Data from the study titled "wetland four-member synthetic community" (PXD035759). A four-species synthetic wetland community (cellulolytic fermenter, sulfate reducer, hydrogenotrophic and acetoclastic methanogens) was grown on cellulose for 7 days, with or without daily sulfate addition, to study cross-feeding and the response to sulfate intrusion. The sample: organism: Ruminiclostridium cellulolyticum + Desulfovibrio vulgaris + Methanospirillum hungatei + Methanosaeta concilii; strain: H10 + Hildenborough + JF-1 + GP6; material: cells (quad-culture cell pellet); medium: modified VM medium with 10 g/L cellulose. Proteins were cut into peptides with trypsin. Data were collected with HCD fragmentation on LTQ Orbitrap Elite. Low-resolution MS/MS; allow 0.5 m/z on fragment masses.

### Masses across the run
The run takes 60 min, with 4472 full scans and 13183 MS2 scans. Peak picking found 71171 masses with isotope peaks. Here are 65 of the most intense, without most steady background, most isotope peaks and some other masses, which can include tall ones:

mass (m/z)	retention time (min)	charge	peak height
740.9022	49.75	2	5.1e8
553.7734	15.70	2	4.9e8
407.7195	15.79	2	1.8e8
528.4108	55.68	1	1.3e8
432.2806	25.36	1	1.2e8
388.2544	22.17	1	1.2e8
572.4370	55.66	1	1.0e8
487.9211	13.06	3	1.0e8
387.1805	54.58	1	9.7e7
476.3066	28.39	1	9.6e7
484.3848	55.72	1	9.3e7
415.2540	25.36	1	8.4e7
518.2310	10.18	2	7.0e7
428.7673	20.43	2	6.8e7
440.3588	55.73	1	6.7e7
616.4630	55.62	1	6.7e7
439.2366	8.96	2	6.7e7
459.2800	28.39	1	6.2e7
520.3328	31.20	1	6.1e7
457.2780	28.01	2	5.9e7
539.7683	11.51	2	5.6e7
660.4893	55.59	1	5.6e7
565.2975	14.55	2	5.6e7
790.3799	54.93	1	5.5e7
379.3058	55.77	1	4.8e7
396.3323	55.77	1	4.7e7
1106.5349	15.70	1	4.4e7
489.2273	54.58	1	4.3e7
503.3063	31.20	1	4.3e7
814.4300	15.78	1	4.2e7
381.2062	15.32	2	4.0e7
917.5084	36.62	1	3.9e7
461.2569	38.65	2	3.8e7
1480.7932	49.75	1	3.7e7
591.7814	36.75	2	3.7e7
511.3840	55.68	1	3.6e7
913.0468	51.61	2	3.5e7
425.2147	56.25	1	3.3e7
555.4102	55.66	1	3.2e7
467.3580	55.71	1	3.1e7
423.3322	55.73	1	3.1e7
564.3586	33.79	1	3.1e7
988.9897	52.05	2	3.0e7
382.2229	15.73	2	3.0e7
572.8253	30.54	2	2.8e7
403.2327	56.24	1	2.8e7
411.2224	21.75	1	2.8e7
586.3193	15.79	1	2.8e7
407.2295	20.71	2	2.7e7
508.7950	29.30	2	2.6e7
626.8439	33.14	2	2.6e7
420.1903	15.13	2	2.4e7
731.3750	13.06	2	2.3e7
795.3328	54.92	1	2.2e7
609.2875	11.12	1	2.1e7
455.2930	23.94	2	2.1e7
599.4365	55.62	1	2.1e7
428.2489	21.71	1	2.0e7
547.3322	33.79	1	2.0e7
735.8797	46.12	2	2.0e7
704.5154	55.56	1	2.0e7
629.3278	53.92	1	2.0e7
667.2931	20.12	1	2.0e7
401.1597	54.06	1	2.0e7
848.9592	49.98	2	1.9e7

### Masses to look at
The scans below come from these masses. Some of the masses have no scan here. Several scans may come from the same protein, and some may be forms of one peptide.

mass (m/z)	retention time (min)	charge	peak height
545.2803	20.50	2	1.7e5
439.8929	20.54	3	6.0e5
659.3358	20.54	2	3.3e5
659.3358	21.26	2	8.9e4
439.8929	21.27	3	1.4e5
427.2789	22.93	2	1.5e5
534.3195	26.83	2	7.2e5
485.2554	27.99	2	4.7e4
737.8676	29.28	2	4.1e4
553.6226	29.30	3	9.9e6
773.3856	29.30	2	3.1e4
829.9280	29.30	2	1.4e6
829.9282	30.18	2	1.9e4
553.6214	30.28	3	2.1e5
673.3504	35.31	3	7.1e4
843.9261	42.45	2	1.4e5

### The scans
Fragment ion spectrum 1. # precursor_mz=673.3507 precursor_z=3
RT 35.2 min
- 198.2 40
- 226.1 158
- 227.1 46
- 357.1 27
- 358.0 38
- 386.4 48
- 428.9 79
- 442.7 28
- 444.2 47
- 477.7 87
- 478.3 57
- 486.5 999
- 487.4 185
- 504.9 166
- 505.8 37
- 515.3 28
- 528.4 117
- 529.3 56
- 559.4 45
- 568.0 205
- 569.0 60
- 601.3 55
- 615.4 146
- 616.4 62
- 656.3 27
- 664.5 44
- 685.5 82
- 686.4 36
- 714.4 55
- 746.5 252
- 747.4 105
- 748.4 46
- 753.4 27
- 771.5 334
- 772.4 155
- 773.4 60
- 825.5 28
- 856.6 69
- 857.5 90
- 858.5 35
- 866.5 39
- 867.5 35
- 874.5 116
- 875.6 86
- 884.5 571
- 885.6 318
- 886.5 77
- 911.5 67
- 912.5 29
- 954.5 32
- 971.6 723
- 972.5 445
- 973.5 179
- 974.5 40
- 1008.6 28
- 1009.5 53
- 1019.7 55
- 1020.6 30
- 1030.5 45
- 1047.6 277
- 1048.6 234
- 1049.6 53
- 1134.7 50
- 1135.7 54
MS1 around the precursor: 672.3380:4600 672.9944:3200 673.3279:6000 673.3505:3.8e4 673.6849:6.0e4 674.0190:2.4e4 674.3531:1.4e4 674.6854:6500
Suggested sequence: KAQGSELGIYPQMSPNGIK
Confidence in the match: 0.99
From: Iron-sulfur cluster carrier protein (Ccel_0628, B8I785)
Peak identities: 528.4 (y_5) | 615.4 (y_6) | 746.5 (y_7) | 874.5 (y_8) | 971.6 (y_9) | 486.5 (y_9^2+) | 1134.7 (y_10) | 568.0 (y_10^2+) | 601.3 (b_6) | 714.4 (b_7) | 771.5 (b_8) | 386.4 (b_8^2+) | 884.5 (b_9) | 442.7 (b_9^2+) | 1047.6 (b_10) | 857.5 (y_8-NH3) | 753.4 (b_8-H2O) | 866.5 (b_9-H2O) | 616.4 (y_6 isotope) | 747.4 (y_7 isotope) | 772.4 (b_8 isotope) | 858.5 (y_8-NH3 isotope) | 885.6 (b_9 isotope) | 972.5 (y_9 isotope) | 1048.6 (b_10 isotope)

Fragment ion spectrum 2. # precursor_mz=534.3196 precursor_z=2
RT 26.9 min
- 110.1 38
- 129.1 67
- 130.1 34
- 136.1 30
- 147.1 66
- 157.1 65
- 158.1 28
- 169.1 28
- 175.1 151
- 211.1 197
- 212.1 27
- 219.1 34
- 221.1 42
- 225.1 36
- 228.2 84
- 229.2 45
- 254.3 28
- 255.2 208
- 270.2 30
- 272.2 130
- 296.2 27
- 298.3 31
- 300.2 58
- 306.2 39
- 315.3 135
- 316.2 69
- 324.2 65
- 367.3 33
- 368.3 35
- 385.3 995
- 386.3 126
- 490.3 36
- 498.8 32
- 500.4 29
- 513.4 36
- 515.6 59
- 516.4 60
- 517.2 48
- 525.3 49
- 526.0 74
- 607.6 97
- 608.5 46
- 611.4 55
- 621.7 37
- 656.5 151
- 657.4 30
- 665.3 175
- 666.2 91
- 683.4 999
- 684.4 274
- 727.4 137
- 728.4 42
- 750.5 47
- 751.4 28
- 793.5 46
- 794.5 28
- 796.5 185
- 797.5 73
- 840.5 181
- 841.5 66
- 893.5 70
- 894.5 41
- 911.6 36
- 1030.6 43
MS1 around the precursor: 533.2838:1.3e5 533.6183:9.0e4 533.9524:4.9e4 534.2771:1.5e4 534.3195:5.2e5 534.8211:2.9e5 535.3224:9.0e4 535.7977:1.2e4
Suggested sequence: ARIAGVDLPR
Confidence in the match: 0.99
From: Small ribosomal subunit protein uS13 (rpsM, B8I805)
Peak identities: 175.1 (y_1) | 272.2 (y_2) | 385.3 (y_3) | 500.4 (y_4) | 300.2 (y_5^2+) | 656.5 (y_6) | 727.4 (y_7) | 840.5 (y_8) | 498.8 (y_9^2+) | 228.2 (b_2) | 683.4 (b_7) | 796.5 (b_8) | 893.5 (b_9) | 157.1 (y_1-H2O) | 254.3 (y_2-H2O) | 255.2 (y_2-NH3) | 367.3 (y_3-H2O) | 368.3 (y_3-NH3) | 211.1 (b_2-NH3) | 324.2 (b_3-NH3) | 665.3 (b_7-H2O) | 386.3 (y_3 isotope) | 657.4 (y_6 isotope) | 666.2 (b_7-H2O isotope) | 684.4 (b_7 isotope) | 728.4 (y_7 isotope) | 797.5 (b_8 isotope) | 841.5 (y_8 isotope) | 894.5 (b_9 isotope)

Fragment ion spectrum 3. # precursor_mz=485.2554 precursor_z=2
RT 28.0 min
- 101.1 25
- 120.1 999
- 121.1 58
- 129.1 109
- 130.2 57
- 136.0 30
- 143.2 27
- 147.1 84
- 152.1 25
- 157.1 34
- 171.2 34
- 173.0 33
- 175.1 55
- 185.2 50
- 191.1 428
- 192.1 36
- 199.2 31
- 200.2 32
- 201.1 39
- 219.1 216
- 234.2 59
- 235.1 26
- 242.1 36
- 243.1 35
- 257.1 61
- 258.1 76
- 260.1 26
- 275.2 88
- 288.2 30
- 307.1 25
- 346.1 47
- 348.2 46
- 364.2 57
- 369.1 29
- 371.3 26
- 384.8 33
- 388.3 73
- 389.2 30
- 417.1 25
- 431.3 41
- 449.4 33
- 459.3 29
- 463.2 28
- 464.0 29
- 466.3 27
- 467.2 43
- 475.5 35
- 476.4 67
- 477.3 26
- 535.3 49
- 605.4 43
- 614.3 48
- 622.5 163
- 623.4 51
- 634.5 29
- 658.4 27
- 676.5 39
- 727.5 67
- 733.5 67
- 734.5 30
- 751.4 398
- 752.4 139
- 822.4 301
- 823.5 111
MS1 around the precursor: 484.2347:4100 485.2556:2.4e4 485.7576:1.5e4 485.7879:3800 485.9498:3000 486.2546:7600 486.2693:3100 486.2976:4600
Suggested sequence: FAESFLQK
Confidence in the match: 0.99
From: Cobyrinate a,c-diamide synthase (cbiA, B8I0R4)
Peak identities: 147.1 (y_1) | 275.2 (y_2) | 388.3 (y_3) | 535.3 (y_4) | 622.5 (y_5) | 751.4 (y_6) | 822.4 (y_7) | 219.1 (b_2) | 348.2 (b_3) | 823.5 (b_7) | 129.1 (y_1-H2O) | 371.3 (y_3-NH3) | 605.4 (y_5-NH3) | 733.5 (y_6-H2O) | 201.1 (b_2-H2O) | 191.1 (a_2) | 623.4 (y_5 isotope) | 752.4 (y_6 isotope)

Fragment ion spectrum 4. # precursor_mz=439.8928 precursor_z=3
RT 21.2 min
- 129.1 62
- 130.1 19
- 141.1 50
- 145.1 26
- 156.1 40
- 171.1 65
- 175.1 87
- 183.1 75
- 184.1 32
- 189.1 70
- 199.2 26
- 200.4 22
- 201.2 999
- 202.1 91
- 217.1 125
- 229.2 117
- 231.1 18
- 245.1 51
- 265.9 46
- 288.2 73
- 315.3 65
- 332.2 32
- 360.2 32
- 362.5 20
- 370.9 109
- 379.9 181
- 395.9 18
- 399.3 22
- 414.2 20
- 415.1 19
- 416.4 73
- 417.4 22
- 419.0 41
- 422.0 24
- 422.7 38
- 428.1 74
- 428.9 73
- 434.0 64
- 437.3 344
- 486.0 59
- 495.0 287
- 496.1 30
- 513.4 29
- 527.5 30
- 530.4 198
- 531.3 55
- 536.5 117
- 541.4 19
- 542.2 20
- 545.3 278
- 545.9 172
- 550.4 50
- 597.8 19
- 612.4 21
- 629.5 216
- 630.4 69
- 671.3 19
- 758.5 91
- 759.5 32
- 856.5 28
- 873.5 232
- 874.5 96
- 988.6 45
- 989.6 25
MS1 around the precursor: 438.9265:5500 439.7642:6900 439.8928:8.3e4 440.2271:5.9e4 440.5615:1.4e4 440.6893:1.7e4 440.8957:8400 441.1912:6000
Suggested sequence: DLTDDEVNKIR
Confidence in the match: 0.99
From: Small ribosomal subunit protein uS13 (rpsM, B8I805)
Peak identities: 175.1 (y_1) | 288.2 (y_2) | 416.4 (y_3) | 530.4 (y_4) | 629.5 (y_5) | 315.3 (y_5^2+) | 758.5 (y_6) | 379.9 (y_6^2+) | 873.5 (y_7) | 437.3 (y_7^2+) | 988.6 (y_8) | 495.0 (y_8^2+) | 545.3 (y_9^2+) | 229.2 (b_2) | 513.4 (y_4-NH3) | 612.4 (y_5-NH3) | 370.9 (y_6-H2O^2+) | 856.5 (y_7-NH3) | 536.5 (y_9-H2O^2+) | 542.2 (b_5-H2O) | 201.2 (a_2) | 417.4 (y_3 isotope) | 531.3 (y_4 isotope) | 630.4 (y_5 isotope) | 759.5 (y_6 isotope) | 874.5 (y_7 isotope) | 989.6 (y_8 isotope)

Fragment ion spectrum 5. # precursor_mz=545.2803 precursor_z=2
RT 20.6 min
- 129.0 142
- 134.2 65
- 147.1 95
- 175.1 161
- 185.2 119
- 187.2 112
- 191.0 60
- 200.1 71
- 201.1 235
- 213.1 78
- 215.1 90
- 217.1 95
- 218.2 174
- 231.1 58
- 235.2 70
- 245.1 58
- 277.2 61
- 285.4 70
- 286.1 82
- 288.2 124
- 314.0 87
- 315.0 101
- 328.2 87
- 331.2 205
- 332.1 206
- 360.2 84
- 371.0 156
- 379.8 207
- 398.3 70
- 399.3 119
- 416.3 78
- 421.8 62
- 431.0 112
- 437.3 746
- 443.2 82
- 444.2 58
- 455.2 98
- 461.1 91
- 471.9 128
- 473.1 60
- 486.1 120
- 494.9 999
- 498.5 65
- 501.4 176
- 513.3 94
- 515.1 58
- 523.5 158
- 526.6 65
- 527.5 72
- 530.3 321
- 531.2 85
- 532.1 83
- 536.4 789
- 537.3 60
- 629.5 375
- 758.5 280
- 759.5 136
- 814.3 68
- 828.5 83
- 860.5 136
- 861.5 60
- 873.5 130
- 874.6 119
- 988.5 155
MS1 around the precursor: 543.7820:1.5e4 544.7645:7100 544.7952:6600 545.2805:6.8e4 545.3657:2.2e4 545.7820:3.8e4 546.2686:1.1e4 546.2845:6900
Compared with scan 4, the neutral mass is about 228.11 Da lighter. The peaks in common include that scan's y_4, y_5, y_6, y_6^2+, y_7, y_7^2+, y_8 and y_8^2+.
Suggested sequence: TDDEVNKIR
Confidence in the match: 0.99
From: Small ribosomal subunit protein uS13 (rpsM, B8I805)
Peak identities: 175.1 (y_1) | 288.2 (y_2) | 416.3 (y_3) | 530.3 (y_4) | 629.5 (y_5) | 758.5 (y_6) | 379.8 (y_6^2+) | 873.5 (y_7) | 437.3 (y_7^2+) | 988.5 (y_8) | 494.9 (y_8^2+) | 217.1 (b_2) | 332.1 (b_3) | 461.1 (b_4) | 398.3 (y_3-H2O) | 399.3 (y_3-NH3) | 513.3 (y_4-NH3) | 200.1 (b_2-NH3) | 314.0 (b_3-H2O) | 443.2 (b_4-H2O) | 536.4 (precursor-H2O^2+) | 531.2 (y_4 isotope) | 759.5 (y_6 isotope)

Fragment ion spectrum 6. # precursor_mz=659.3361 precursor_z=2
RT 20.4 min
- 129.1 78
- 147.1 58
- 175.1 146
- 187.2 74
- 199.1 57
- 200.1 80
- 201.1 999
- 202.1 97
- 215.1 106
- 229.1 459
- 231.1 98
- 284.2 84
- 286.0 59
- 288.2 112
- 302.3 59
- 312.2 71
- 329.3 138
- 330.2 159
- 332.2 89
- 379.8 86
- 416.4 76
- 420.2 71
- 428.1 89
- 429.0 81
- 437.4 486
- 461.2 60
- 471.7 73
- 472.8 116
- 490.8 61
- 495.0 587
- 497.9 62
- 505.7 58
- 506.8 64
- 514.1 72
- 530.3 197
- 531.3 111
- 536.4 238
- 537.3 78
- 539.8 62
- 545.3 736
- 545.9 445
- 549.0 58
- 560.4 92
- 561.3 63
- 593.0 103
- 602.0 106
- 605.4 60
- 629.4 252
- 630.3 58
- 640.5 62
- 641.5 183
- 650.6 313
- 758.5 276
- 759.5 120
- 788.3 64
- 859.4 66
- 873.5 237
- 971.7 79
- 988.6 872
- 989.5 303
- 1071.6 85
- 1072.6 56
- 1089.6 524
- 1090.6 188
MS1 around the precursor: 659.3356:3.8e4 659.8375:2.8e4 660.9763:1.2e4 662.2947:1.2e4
Same neutral mass as scan 4, at another charge. Recurring here: scan 4's y_5, y_6, y_6^2+, y_7, y_7^2+, y_8, y_8^2+ and y_9^2+.
Suggested sequence: DLTDDEVNKIR
Confidence in the match: 0.99
From: Small ribosomal subunit protein uS13 (rpsM, B8I805)
Peak identities: 175.1 (y_1) | 288.2 (y_2) | 416.4 (y_3) | 530.3 (y_4) | 629.4 (y_5) | 758.5 (y_6) | 379.8 (y_6^2+) | 873.5 (y_7) | 437.4 (y_7^2+) | 988.6 (y_8) | 495.0 (y_8^2+) | 1089.6 (y_9) | 545.3 (y_9^2+) | 602.0 (y_10^2+) | 229.1 (b_2) | 330.2 (b_3) | 560.4 (b_5) | 788.3 (b_7) | 1071.6 (y_9-H2O) | 536.4 (y_9-H2O^2+) | 593.0 (y_10-H2O^2+) | 312.2 (b_3-H2O) | 201.1 (a_2) | 302.3 (a_3) | 650.6 (precursor-H2O^2+) | 630.3 (y_5 isotope) | 759.5 (y_6 isotope) | 989.5 (y_8 isotope) | 1090.6 (y_9 isotope)

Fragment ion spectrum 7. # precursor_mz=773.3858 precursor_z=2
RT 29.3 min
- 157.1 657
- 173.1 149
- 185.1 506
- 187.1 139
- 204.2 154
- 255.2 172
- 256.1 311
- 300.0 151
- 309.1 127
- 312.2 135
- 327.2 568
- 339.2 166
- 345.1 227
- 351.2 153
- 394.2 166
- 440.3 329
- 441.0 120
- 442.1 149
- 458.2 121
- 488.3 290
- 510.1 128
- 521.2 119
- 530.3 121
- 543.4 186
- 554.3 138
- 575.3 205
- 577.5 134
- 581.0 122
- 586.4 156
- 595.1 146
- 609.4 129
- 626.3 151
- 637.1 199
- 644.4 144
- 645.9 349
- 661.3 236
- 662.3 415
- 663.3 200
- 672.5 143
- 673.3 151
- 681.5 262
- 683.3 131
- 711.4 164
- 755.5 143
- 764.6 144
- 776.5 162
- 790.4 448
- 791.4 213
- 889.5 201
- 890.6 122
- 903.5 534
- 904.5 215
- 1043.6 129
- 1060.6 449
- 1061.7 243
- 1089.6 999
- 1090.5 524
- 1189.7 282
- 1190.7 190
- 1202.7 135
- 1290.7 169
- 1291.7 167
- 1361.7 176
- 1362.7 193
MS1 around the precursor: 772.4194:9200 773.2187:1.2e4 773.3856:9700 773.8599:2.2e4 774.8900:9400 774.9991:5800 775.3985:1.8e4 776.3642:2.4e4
Suggested sequence: AIATEGNNISSHFGK
Confidence in the match: 0.99
From: Iron-sulfur cluster carrier protein (Ccel_0628, B8I785)
Peak identities: 204.2 (y_2) | 351.2 (y_3) | 488.3 (y_4) | 575.3 (y_5) | 662.3 (y_6) | 889.5 (y_8) | 1060.6 (y_10) | 1189.7 (y_11) | 1290.7 (y_12) | 645.9 (y_12^2+) | 1361.7 (y_13) | 681.5 (y_13^2+) | 185.1 (b_2) | 256.1 (b_3) | 543.4 (b_6) | 187.1 (y_2-NH3) | 339.2 (b_4-H2O) | 157.1 (a_2) | 458.2 (a_5) | 764.6 (precursor-H2O^2+) | 663.3 (y_6 isotope) | 890.6 (y_8 isotope) | 1061.7 (y_10 isotope) | 1190.7 (y_11 isotope) | 1291.7 (y_12 isotope)

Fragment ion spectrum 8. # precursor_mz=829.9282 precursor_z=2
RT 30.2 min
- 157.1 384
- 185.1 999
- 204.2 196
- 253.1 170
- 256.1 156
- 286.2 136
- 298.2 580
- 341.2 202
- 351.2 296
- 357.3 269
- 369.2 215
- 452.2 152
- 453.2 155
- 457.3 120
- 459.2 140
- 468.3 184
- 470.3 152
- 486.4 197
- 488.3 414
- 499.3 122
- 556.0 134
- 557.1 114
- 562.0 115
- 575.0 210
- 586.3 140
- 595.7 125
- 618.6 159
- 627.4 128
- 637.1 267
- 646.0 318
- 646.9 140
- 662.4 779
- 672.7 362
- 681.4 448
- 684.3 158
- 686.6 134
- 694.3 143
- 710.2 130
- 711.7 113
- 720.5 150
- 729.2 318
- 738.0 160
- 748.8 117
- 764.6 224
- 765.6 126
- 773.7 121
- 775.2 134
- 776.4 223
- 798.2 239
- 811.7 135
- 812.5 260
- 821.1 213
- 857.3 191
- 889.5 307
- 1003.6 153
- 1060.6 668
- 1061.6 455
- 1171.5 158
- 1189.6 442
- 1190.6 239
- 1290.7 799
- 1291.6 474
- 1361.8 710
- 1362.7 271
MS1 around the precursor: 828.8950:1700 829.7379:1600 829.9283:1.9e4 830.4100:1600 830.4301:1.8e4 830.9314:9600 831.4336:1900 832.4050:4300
Against scan 7, this peptide measures about 113.08 Da heavier. Shared peaks include scan 7's y_6, y_8, y_10, y_11, y_12, y_12^2+, y_13 and y_13^2+. Shifted by that mass: scan 7's b_2 to 298.2 (b_3 here), b_3 to 369.2 (b_4 here).
Suggested sequence: IAIATEGNNISSHFGK
Confidence in the match: 0.99
From: Iron-sulfur cluster carrier protein (Ccel_0628, B8I785)
Peak identities: 204.2 (y_2) | 351.2 (y_3) | 488.3 (y_4) | 662.4 (y_6) | 889.5 (y_8) | 1003.6 (y_9) | 1060.6 (y_10) | 1189.6 (y_11) | 1290.7 (y_12) | 646.0 (y_12^2+) | 1361.8 (y_13) | 681.4 (y_13^2+) | 738.0 (y_14^2+) | 185.1 (b_2) | 298.2 (b_3) | 369.2 (b_4) | 470.3 (b_5) | 157.1 (a_2) | 341.2 (a_4) | 1171.5 (b_12 or y_11-H2O) | 821.1 (precursor-H2O^2+) | 1061.6 (y_10 isotope) | 1190.6 (y_11 isotope) | 1291.6 (y_12 isotope) | 1362.7 (y_13 isotope)

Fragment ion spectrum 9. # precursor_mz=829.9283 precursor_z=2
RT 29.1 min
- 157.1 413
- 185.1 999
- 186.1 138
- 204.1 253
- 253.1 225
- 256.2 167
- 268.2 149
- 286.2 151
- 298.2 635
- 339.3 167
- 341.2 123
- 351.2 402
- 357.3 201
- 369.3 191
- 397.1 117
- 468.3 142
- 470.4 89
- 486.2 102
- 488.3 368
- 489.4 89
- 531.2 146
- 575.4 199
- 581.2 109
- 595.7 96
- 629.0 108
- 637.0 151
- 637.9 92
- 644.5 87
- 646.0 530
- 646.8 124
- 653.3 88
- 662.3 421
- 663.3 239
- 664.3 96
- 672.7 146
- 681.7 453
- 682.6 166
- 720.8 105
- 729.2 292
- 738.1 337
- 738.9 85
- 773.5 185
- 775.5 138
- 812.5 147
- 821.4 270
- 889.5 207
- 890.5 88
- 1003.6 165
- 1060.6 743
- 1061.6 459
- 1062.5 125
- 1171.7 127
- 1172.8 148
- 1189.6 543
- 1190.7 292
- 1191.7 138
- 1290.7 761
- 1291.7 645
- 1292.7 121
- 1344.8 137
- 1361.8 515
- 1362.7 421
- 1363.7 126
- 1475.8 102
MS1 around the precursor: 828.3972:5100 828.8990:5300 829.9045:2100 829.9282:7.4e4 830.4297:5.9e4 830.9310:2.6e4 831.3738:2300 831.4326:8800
The same precursor as scan 8. The peaks in common include scan 8's y_9, y_10, y_11, y_12, y_12^2+, y_13, y_13^2+ and y_14^2+.
Suggested sequence: IAIATEGNNISSHFGK
Confidence in the match: 0.99
From: Iron-sulfur cluster carrier protein (Ccel_0628, B8I785)
Peak identities: 204.1 (y_2) | 351.2 (y_3) | 488.3 (y_4) | 575.4 (y_5) | 662.3 (y_6) | 775.5 (y_7) | 889.5 (y_8) | 1003.6 (y_9) | 1060.6 (y_10) | 1189.6 (y_11) | 1290.7 (y_12) | 646.0 (y_12^2+) | 1361.8 (y_13) | 681.7 (y_13^2+) | 738.1 (y_14^2+) | 773.5 (y_15^2+) | 185.1 (b_2) | 298.2 (b_3) | 369.3 (b_4) | 470.4 (b_5) | 1171.7 (b_12) | 1344.8 (y_13-NH3) | 581.2 (b_6-H2O) | 157.1 (a_2) | 341.2 (a_4) | 489.4 (y_4 isotope) | 663.3 (y_6 isotope) | 890.5 (y_8 isotope) | 1061.6 (y_10 isotope) | 1190.7 (y_11 isotope) | 1291.7 (y_12 isotope) | 1362.7 (y_13 isotope)

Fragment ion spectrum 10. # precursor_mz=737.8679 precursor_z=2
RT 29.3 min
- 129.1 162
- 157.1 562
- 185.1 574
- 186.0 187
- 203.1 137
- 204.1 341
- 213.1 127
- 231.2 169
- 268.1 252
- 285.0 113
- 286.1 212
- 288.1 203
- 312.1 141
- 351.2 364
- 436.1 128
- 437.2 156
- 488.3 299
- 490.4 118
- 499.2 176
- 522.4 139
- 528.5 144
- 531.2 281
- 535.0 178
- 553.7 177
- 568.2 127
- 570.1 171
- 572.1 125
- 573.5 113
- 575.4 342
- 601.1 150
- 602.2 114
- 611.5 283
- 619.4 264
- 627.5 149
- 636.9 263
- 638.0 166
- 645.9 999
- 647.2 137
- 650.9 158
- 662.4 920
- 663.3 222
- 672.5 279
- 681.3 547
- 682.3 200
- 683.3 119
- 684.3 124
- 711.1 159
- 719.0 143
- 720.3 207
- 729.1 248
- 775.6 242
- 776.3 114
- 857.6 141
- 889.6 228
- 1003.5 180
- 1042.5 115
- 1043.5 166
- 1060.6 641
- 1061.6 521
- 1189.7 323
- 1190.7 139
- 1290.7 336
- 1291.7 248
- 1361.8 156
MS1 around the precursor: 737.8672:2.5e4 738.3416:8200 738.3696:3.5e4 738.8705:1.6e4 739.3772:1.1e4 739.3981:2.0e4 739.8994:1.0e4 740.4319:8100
Relative to scan 7, this peptide measures about 71.04 Da lighter. The two peak together, so the shorter may have broken off the longer in the ion source. Shared peaks include scan 7's y_6, y_8, y_10, y_11, y_12, y_12^2+, y_13 and y_13^2+. Moved by the same mass: that scan's b_3 to 185.1 (b_2 here).
Suggested sequence: IATEGNNISSHFGK
Confidence in the match: 0.99
From: Iron-sulfur cluster carrier protein (Ccel_0628, B8I785)
Peak identities: 204.1 (y_2) | 351.2 (y_3) | 488.3 (y_4) | 575.4 (y_5) | 662.4 (y_6) | 775.6 (y_7) | 889.6 (y_8) | 1003.5 (y_9) | 1060.6 (y_10) | 1189.7 (y_11) | 1290.7 (y_12) | 645.9 (y_12^2+) | 1361.8 (y_13) | 681.3 (y_13^2+) | 185.1 (b_2) | 286.1 (b_3) | 129.1 (y_1-H2O) | 1042.5 (y_10-H2O) | 1043.5 (y_10-NH3) | 268.1 (b_3-H2O) | 568.2 (b_6-H2O) | 157.1 (a_2) | 729.1 (precursor-H2O^2+) | 663.3 (y_6 isotope) | 1061.6 (y_10 isotope) | 1190.7 (y_11 isotope) | 1291.7 (y_12 isotope)

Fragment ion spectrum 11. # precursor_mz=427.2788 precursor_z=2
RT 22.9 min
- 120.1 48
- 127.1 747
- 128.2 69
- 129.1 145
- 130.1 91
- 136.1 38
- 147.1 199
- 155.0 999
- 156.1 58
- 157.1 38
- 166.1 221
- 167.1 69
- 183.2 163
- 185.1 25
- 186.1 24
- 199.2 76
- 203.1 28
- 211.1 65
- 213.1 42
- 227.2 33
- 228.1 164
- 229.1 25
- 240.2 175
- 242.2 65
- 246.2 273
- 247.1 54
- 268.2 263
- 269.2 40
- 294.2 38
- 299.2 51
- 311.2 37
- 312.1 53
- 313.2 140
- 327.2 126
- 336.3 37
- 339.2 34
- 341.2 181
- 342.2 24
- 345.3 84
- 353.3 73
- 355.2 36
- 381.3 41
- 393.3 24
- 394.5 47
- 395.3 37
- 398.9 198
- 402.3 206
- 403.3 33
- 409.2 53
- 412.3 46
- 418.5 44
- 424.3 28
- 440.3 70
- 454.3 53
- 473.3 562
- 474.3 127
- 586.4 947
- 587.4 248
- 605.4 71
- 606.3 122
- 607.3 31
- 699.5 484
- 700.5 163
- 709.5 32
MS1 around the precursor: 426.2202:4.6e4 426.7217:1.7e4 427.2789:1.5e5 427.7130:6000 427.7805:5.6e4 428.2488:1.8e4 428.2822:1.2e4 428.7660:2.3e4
Suggested sequence: GPIIAGVVK
Confidence in the match: 0.99
From: Iron-sulfur cluster carrier protein (Ccel_0628, B8I785)
Peak identities: 147.1 (y_1) | 246.2 (y_2) | 345.3 (y_3) | 402.3 (y_4) | 473.3 (y_5) | 586.4 (y_6) | 699.5 (y_7) | 398.9 (y_8^2+) | 155.0 (b_2) | 268.2 (b_3) | 381.3 (b_4) | 129.1 (y_1-H2O) | 228.1 (y_2-H2O) | 327.2 (y_3-H2O) | 127.1 (a_2) | 240.2 (a_3) | 353.3 (a_4) | 424.3 (a_5) | 403.3 (y_4 isotope) | 474.3 (y_5 isotope) | 587.4 (y_6 isotope) | 700.5 (y_7 isotope)

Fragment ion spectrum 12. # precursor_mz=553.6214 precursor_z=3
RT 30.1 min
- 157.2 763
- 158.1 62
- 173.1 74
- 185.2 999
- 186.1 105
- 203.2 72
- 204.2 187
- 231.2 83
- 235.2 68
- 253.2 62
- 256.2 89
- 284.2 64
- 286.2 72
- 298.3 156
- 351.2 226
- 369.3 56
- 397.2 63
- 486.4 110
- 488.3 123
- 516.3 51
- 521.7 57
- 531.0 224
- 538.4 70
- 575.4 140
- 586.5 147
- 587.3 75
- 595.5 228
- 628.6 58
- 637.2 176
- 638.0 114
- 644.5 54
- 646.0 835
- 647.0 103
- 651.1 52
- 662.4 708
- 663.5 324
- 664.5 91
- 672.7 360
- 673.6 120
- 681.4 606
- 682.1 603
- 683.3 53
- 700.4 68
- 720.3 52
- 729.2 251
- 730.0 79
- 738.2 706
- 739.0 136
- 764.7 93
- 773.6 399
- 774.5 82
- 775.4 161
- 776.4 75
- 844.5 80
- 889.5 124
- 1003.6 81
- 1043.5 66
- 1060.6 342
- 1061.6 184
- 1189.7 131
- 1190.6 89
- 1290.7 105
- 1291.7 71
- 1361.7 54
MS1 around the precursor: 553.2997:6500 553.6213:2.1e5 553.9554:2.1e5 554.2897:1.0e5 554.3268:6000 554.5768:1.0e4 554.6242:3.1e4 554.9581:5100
The same neutral mass as scan 9, at another charge. The peaks in common include scan 9's y_10, y_11, y_12, y_12^2+, y_13, y_13^2+, y_14^2+ and y_15^2+.
Suggested sequence: IAIATEGNNISSHFGK
Confidence in the match: 0.99
From: Iron-sulfur cluster carrier protein (Ccel_0628, B8I785)
Peak identities: 204.2 (y_2) | 351.2 (y_3) | 488.3 (y_4) | 575.4 (y_5) | 662.4 (y_6) | 775.4 (y_7) | 889.5 (y_8) | 1003.6 (y_9) | 1060.6 (y_10) | 531.0 (y_10^2+) | 1189.7 (y_11) | 595.5 (y_11^2+) | 397.2 (y_11^3+) | 1290.7 (y_12) | 646.0 (y_12^2+) | 1361.7 (y_13) | 681.4 (y_13^2+) | 738.2 (y_14^2+) | 773.6 (y_15^2+) | 516.3 (y_15^3+) | 185.2 (b_2) | 298.3 (b_3) | 369.3 (b_4) | 1043.5 (y_10-NH3) | 764.7 (y_15-H2O^2+) | 157.2 (a_2) | 586.5 (b_12^2+ or y_11-H2O^2+) | 663.5 (y_6 isotope) | 776.4 (y_7 isotope) | 1061.6 (y_10 isotope) | 1190.6 (y_11 isotope)

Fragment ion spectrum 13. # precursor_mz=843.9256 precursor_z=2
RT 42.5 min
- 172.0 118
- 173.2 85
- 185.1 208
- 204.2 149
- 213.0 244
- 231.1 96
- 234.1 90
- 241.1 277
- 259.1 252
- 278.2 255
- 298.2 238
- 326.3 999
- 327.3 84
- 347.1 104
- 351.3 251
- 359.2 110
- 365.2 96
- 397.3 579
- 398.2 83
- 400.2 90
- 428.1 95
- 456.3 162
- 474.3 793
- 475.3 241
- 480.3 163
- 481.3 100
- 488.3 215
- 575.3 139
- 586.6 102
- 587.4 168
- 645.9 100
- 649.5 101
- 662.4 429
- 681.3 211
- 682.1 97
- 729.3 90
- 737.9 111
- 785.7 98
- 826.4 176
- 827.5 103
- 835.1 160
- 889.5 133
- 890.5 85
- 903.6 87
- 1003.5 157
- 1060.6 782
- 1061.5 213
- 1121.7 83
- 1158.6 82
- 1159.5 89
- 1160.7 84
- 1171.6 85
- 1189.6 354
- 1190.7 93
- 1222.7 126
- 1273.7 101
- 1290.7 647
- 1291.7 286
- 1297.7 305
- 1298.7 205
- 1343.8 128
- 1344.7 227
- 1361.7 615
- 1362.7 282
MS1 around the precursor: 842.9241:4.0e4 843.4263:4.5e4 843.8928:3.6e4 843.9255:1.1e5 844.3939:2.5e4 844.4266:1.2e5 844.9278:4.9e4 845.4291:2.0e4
Compared with scan 12, the neutral mass is about 27.99 Da heavier. Shared peaks include scan 12's y_9, y_10, y_11, y_12, y_12^2+, y_13, y_13^2+ and y_14^2+. Shifted by that mass: scan 12's b_2 to 213.0, b_3 to 326.3, b_4 to 397.3.
Suggested sequence: [+27.9949]-IAIATEGNNISSHFGK
Confidence in the match: 0.90
From: Iron-sulfur cluster carrier protein (Ccel_0628, B8I785)
Peak identities: 204.2 (y_2) | 351.3 (y_3) | 488.3 (y_4) | 575.3 (y_5) | 662.4 (y_6) | 889.5 (y_8) | 1003.5 (y_9) | 1060.6 (y_10) | 1189.6 (y_11) | 1290.7 (y_12) | 645.9 (y_12^2+) | 1361.7 (y_13) | 681.3 (y_13^2+) | 737.9 (y_14^2+) | 213.0 (b_2) | 326.3 (b_3) | 397.3 (b_4) | 480.3 (b_5-H2O) | 185.1 (a_2) | 298.2 (a_3) | 1171.6 (y_11-H2O or a_12) | 835.1 (precursor-H2O^2+) | 398.2 (b_4 isotope) | 890.5 (y_8 isotope) | 1061.5 (y_10 isotope) | 1190.7 (y_11 isotope) | 1291.7 (y_12 isotope) | 1362.7 (y_13 isotope)

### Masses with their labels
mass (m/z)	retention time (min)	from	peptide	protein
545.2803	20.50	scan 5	TDDEVNKIR	rpsM
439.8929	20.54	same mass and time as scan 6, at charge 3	DLTDDEVNKIR	rpsM
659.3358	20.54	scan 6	DLTDDEVNKIR	rpsM
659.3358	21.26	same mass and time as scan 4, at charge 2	DLTDDEVNKIR	rpsM
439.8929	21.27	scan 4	DLTDDEVNKIR	rpsM
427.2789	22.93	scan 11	GPIIAGVVK	Iron-sulfur cluster carrier protein (B8I785)
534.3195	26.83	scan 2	ARIAGVDLPR	rpsM
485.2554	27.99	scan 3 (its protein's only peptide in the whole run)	FAESFLQK	cbiA (rests on one peptide)
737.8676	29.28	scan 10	IATEGNNISSHFGK	Iron-sulfur cluster carrier protein (B8I785)
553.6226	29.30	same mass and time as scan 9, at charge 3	IAIATEGNNISSHFGK	Iron-sulfur cluster carrier protein (B8I785)
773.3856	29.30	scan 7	AIATEGNNISSHFGK	Iron-sulfur cluster carrier protein (B8I785)
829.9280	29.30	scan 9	IAIATEGNNISSHFGK	Iron-sulfur cluster carrier protein (B8I785)
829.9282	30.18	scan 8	IAIATEGNNISSHFGK	Iron-sulfur cluster carrier protein (B8I785)
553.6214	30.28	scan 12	IAIATEGNNISSHFGK	Iron-sulfur cluster carrier protein (B8I785)
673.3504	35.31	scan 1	KAQGSELGIYPQMSPNGIK	Iron-sulfur cluster carrier protein (B8I785)
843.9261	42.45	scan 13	[+27.9949]-IAIATEGNNISSHFGK	Iron-sulfur cluster carrier protein (B8I785)

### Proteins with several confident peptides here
- Scans 1, 7, 8, 9, 10, 11, 12 and 13: 5 peptides of Iron-sulfur cluster carrier protein (Ccel_0628, B8I785). These scans cover residues 96-114, 133-141 and 294-309 of its 419 residues.
- Scans 2, 4, 5 and 6: 3 peptides of Small ribosomal subunit protein uS13 (rpsM, B8I805). These scans cover residues 2-11 and 47-57 of its 122 residues.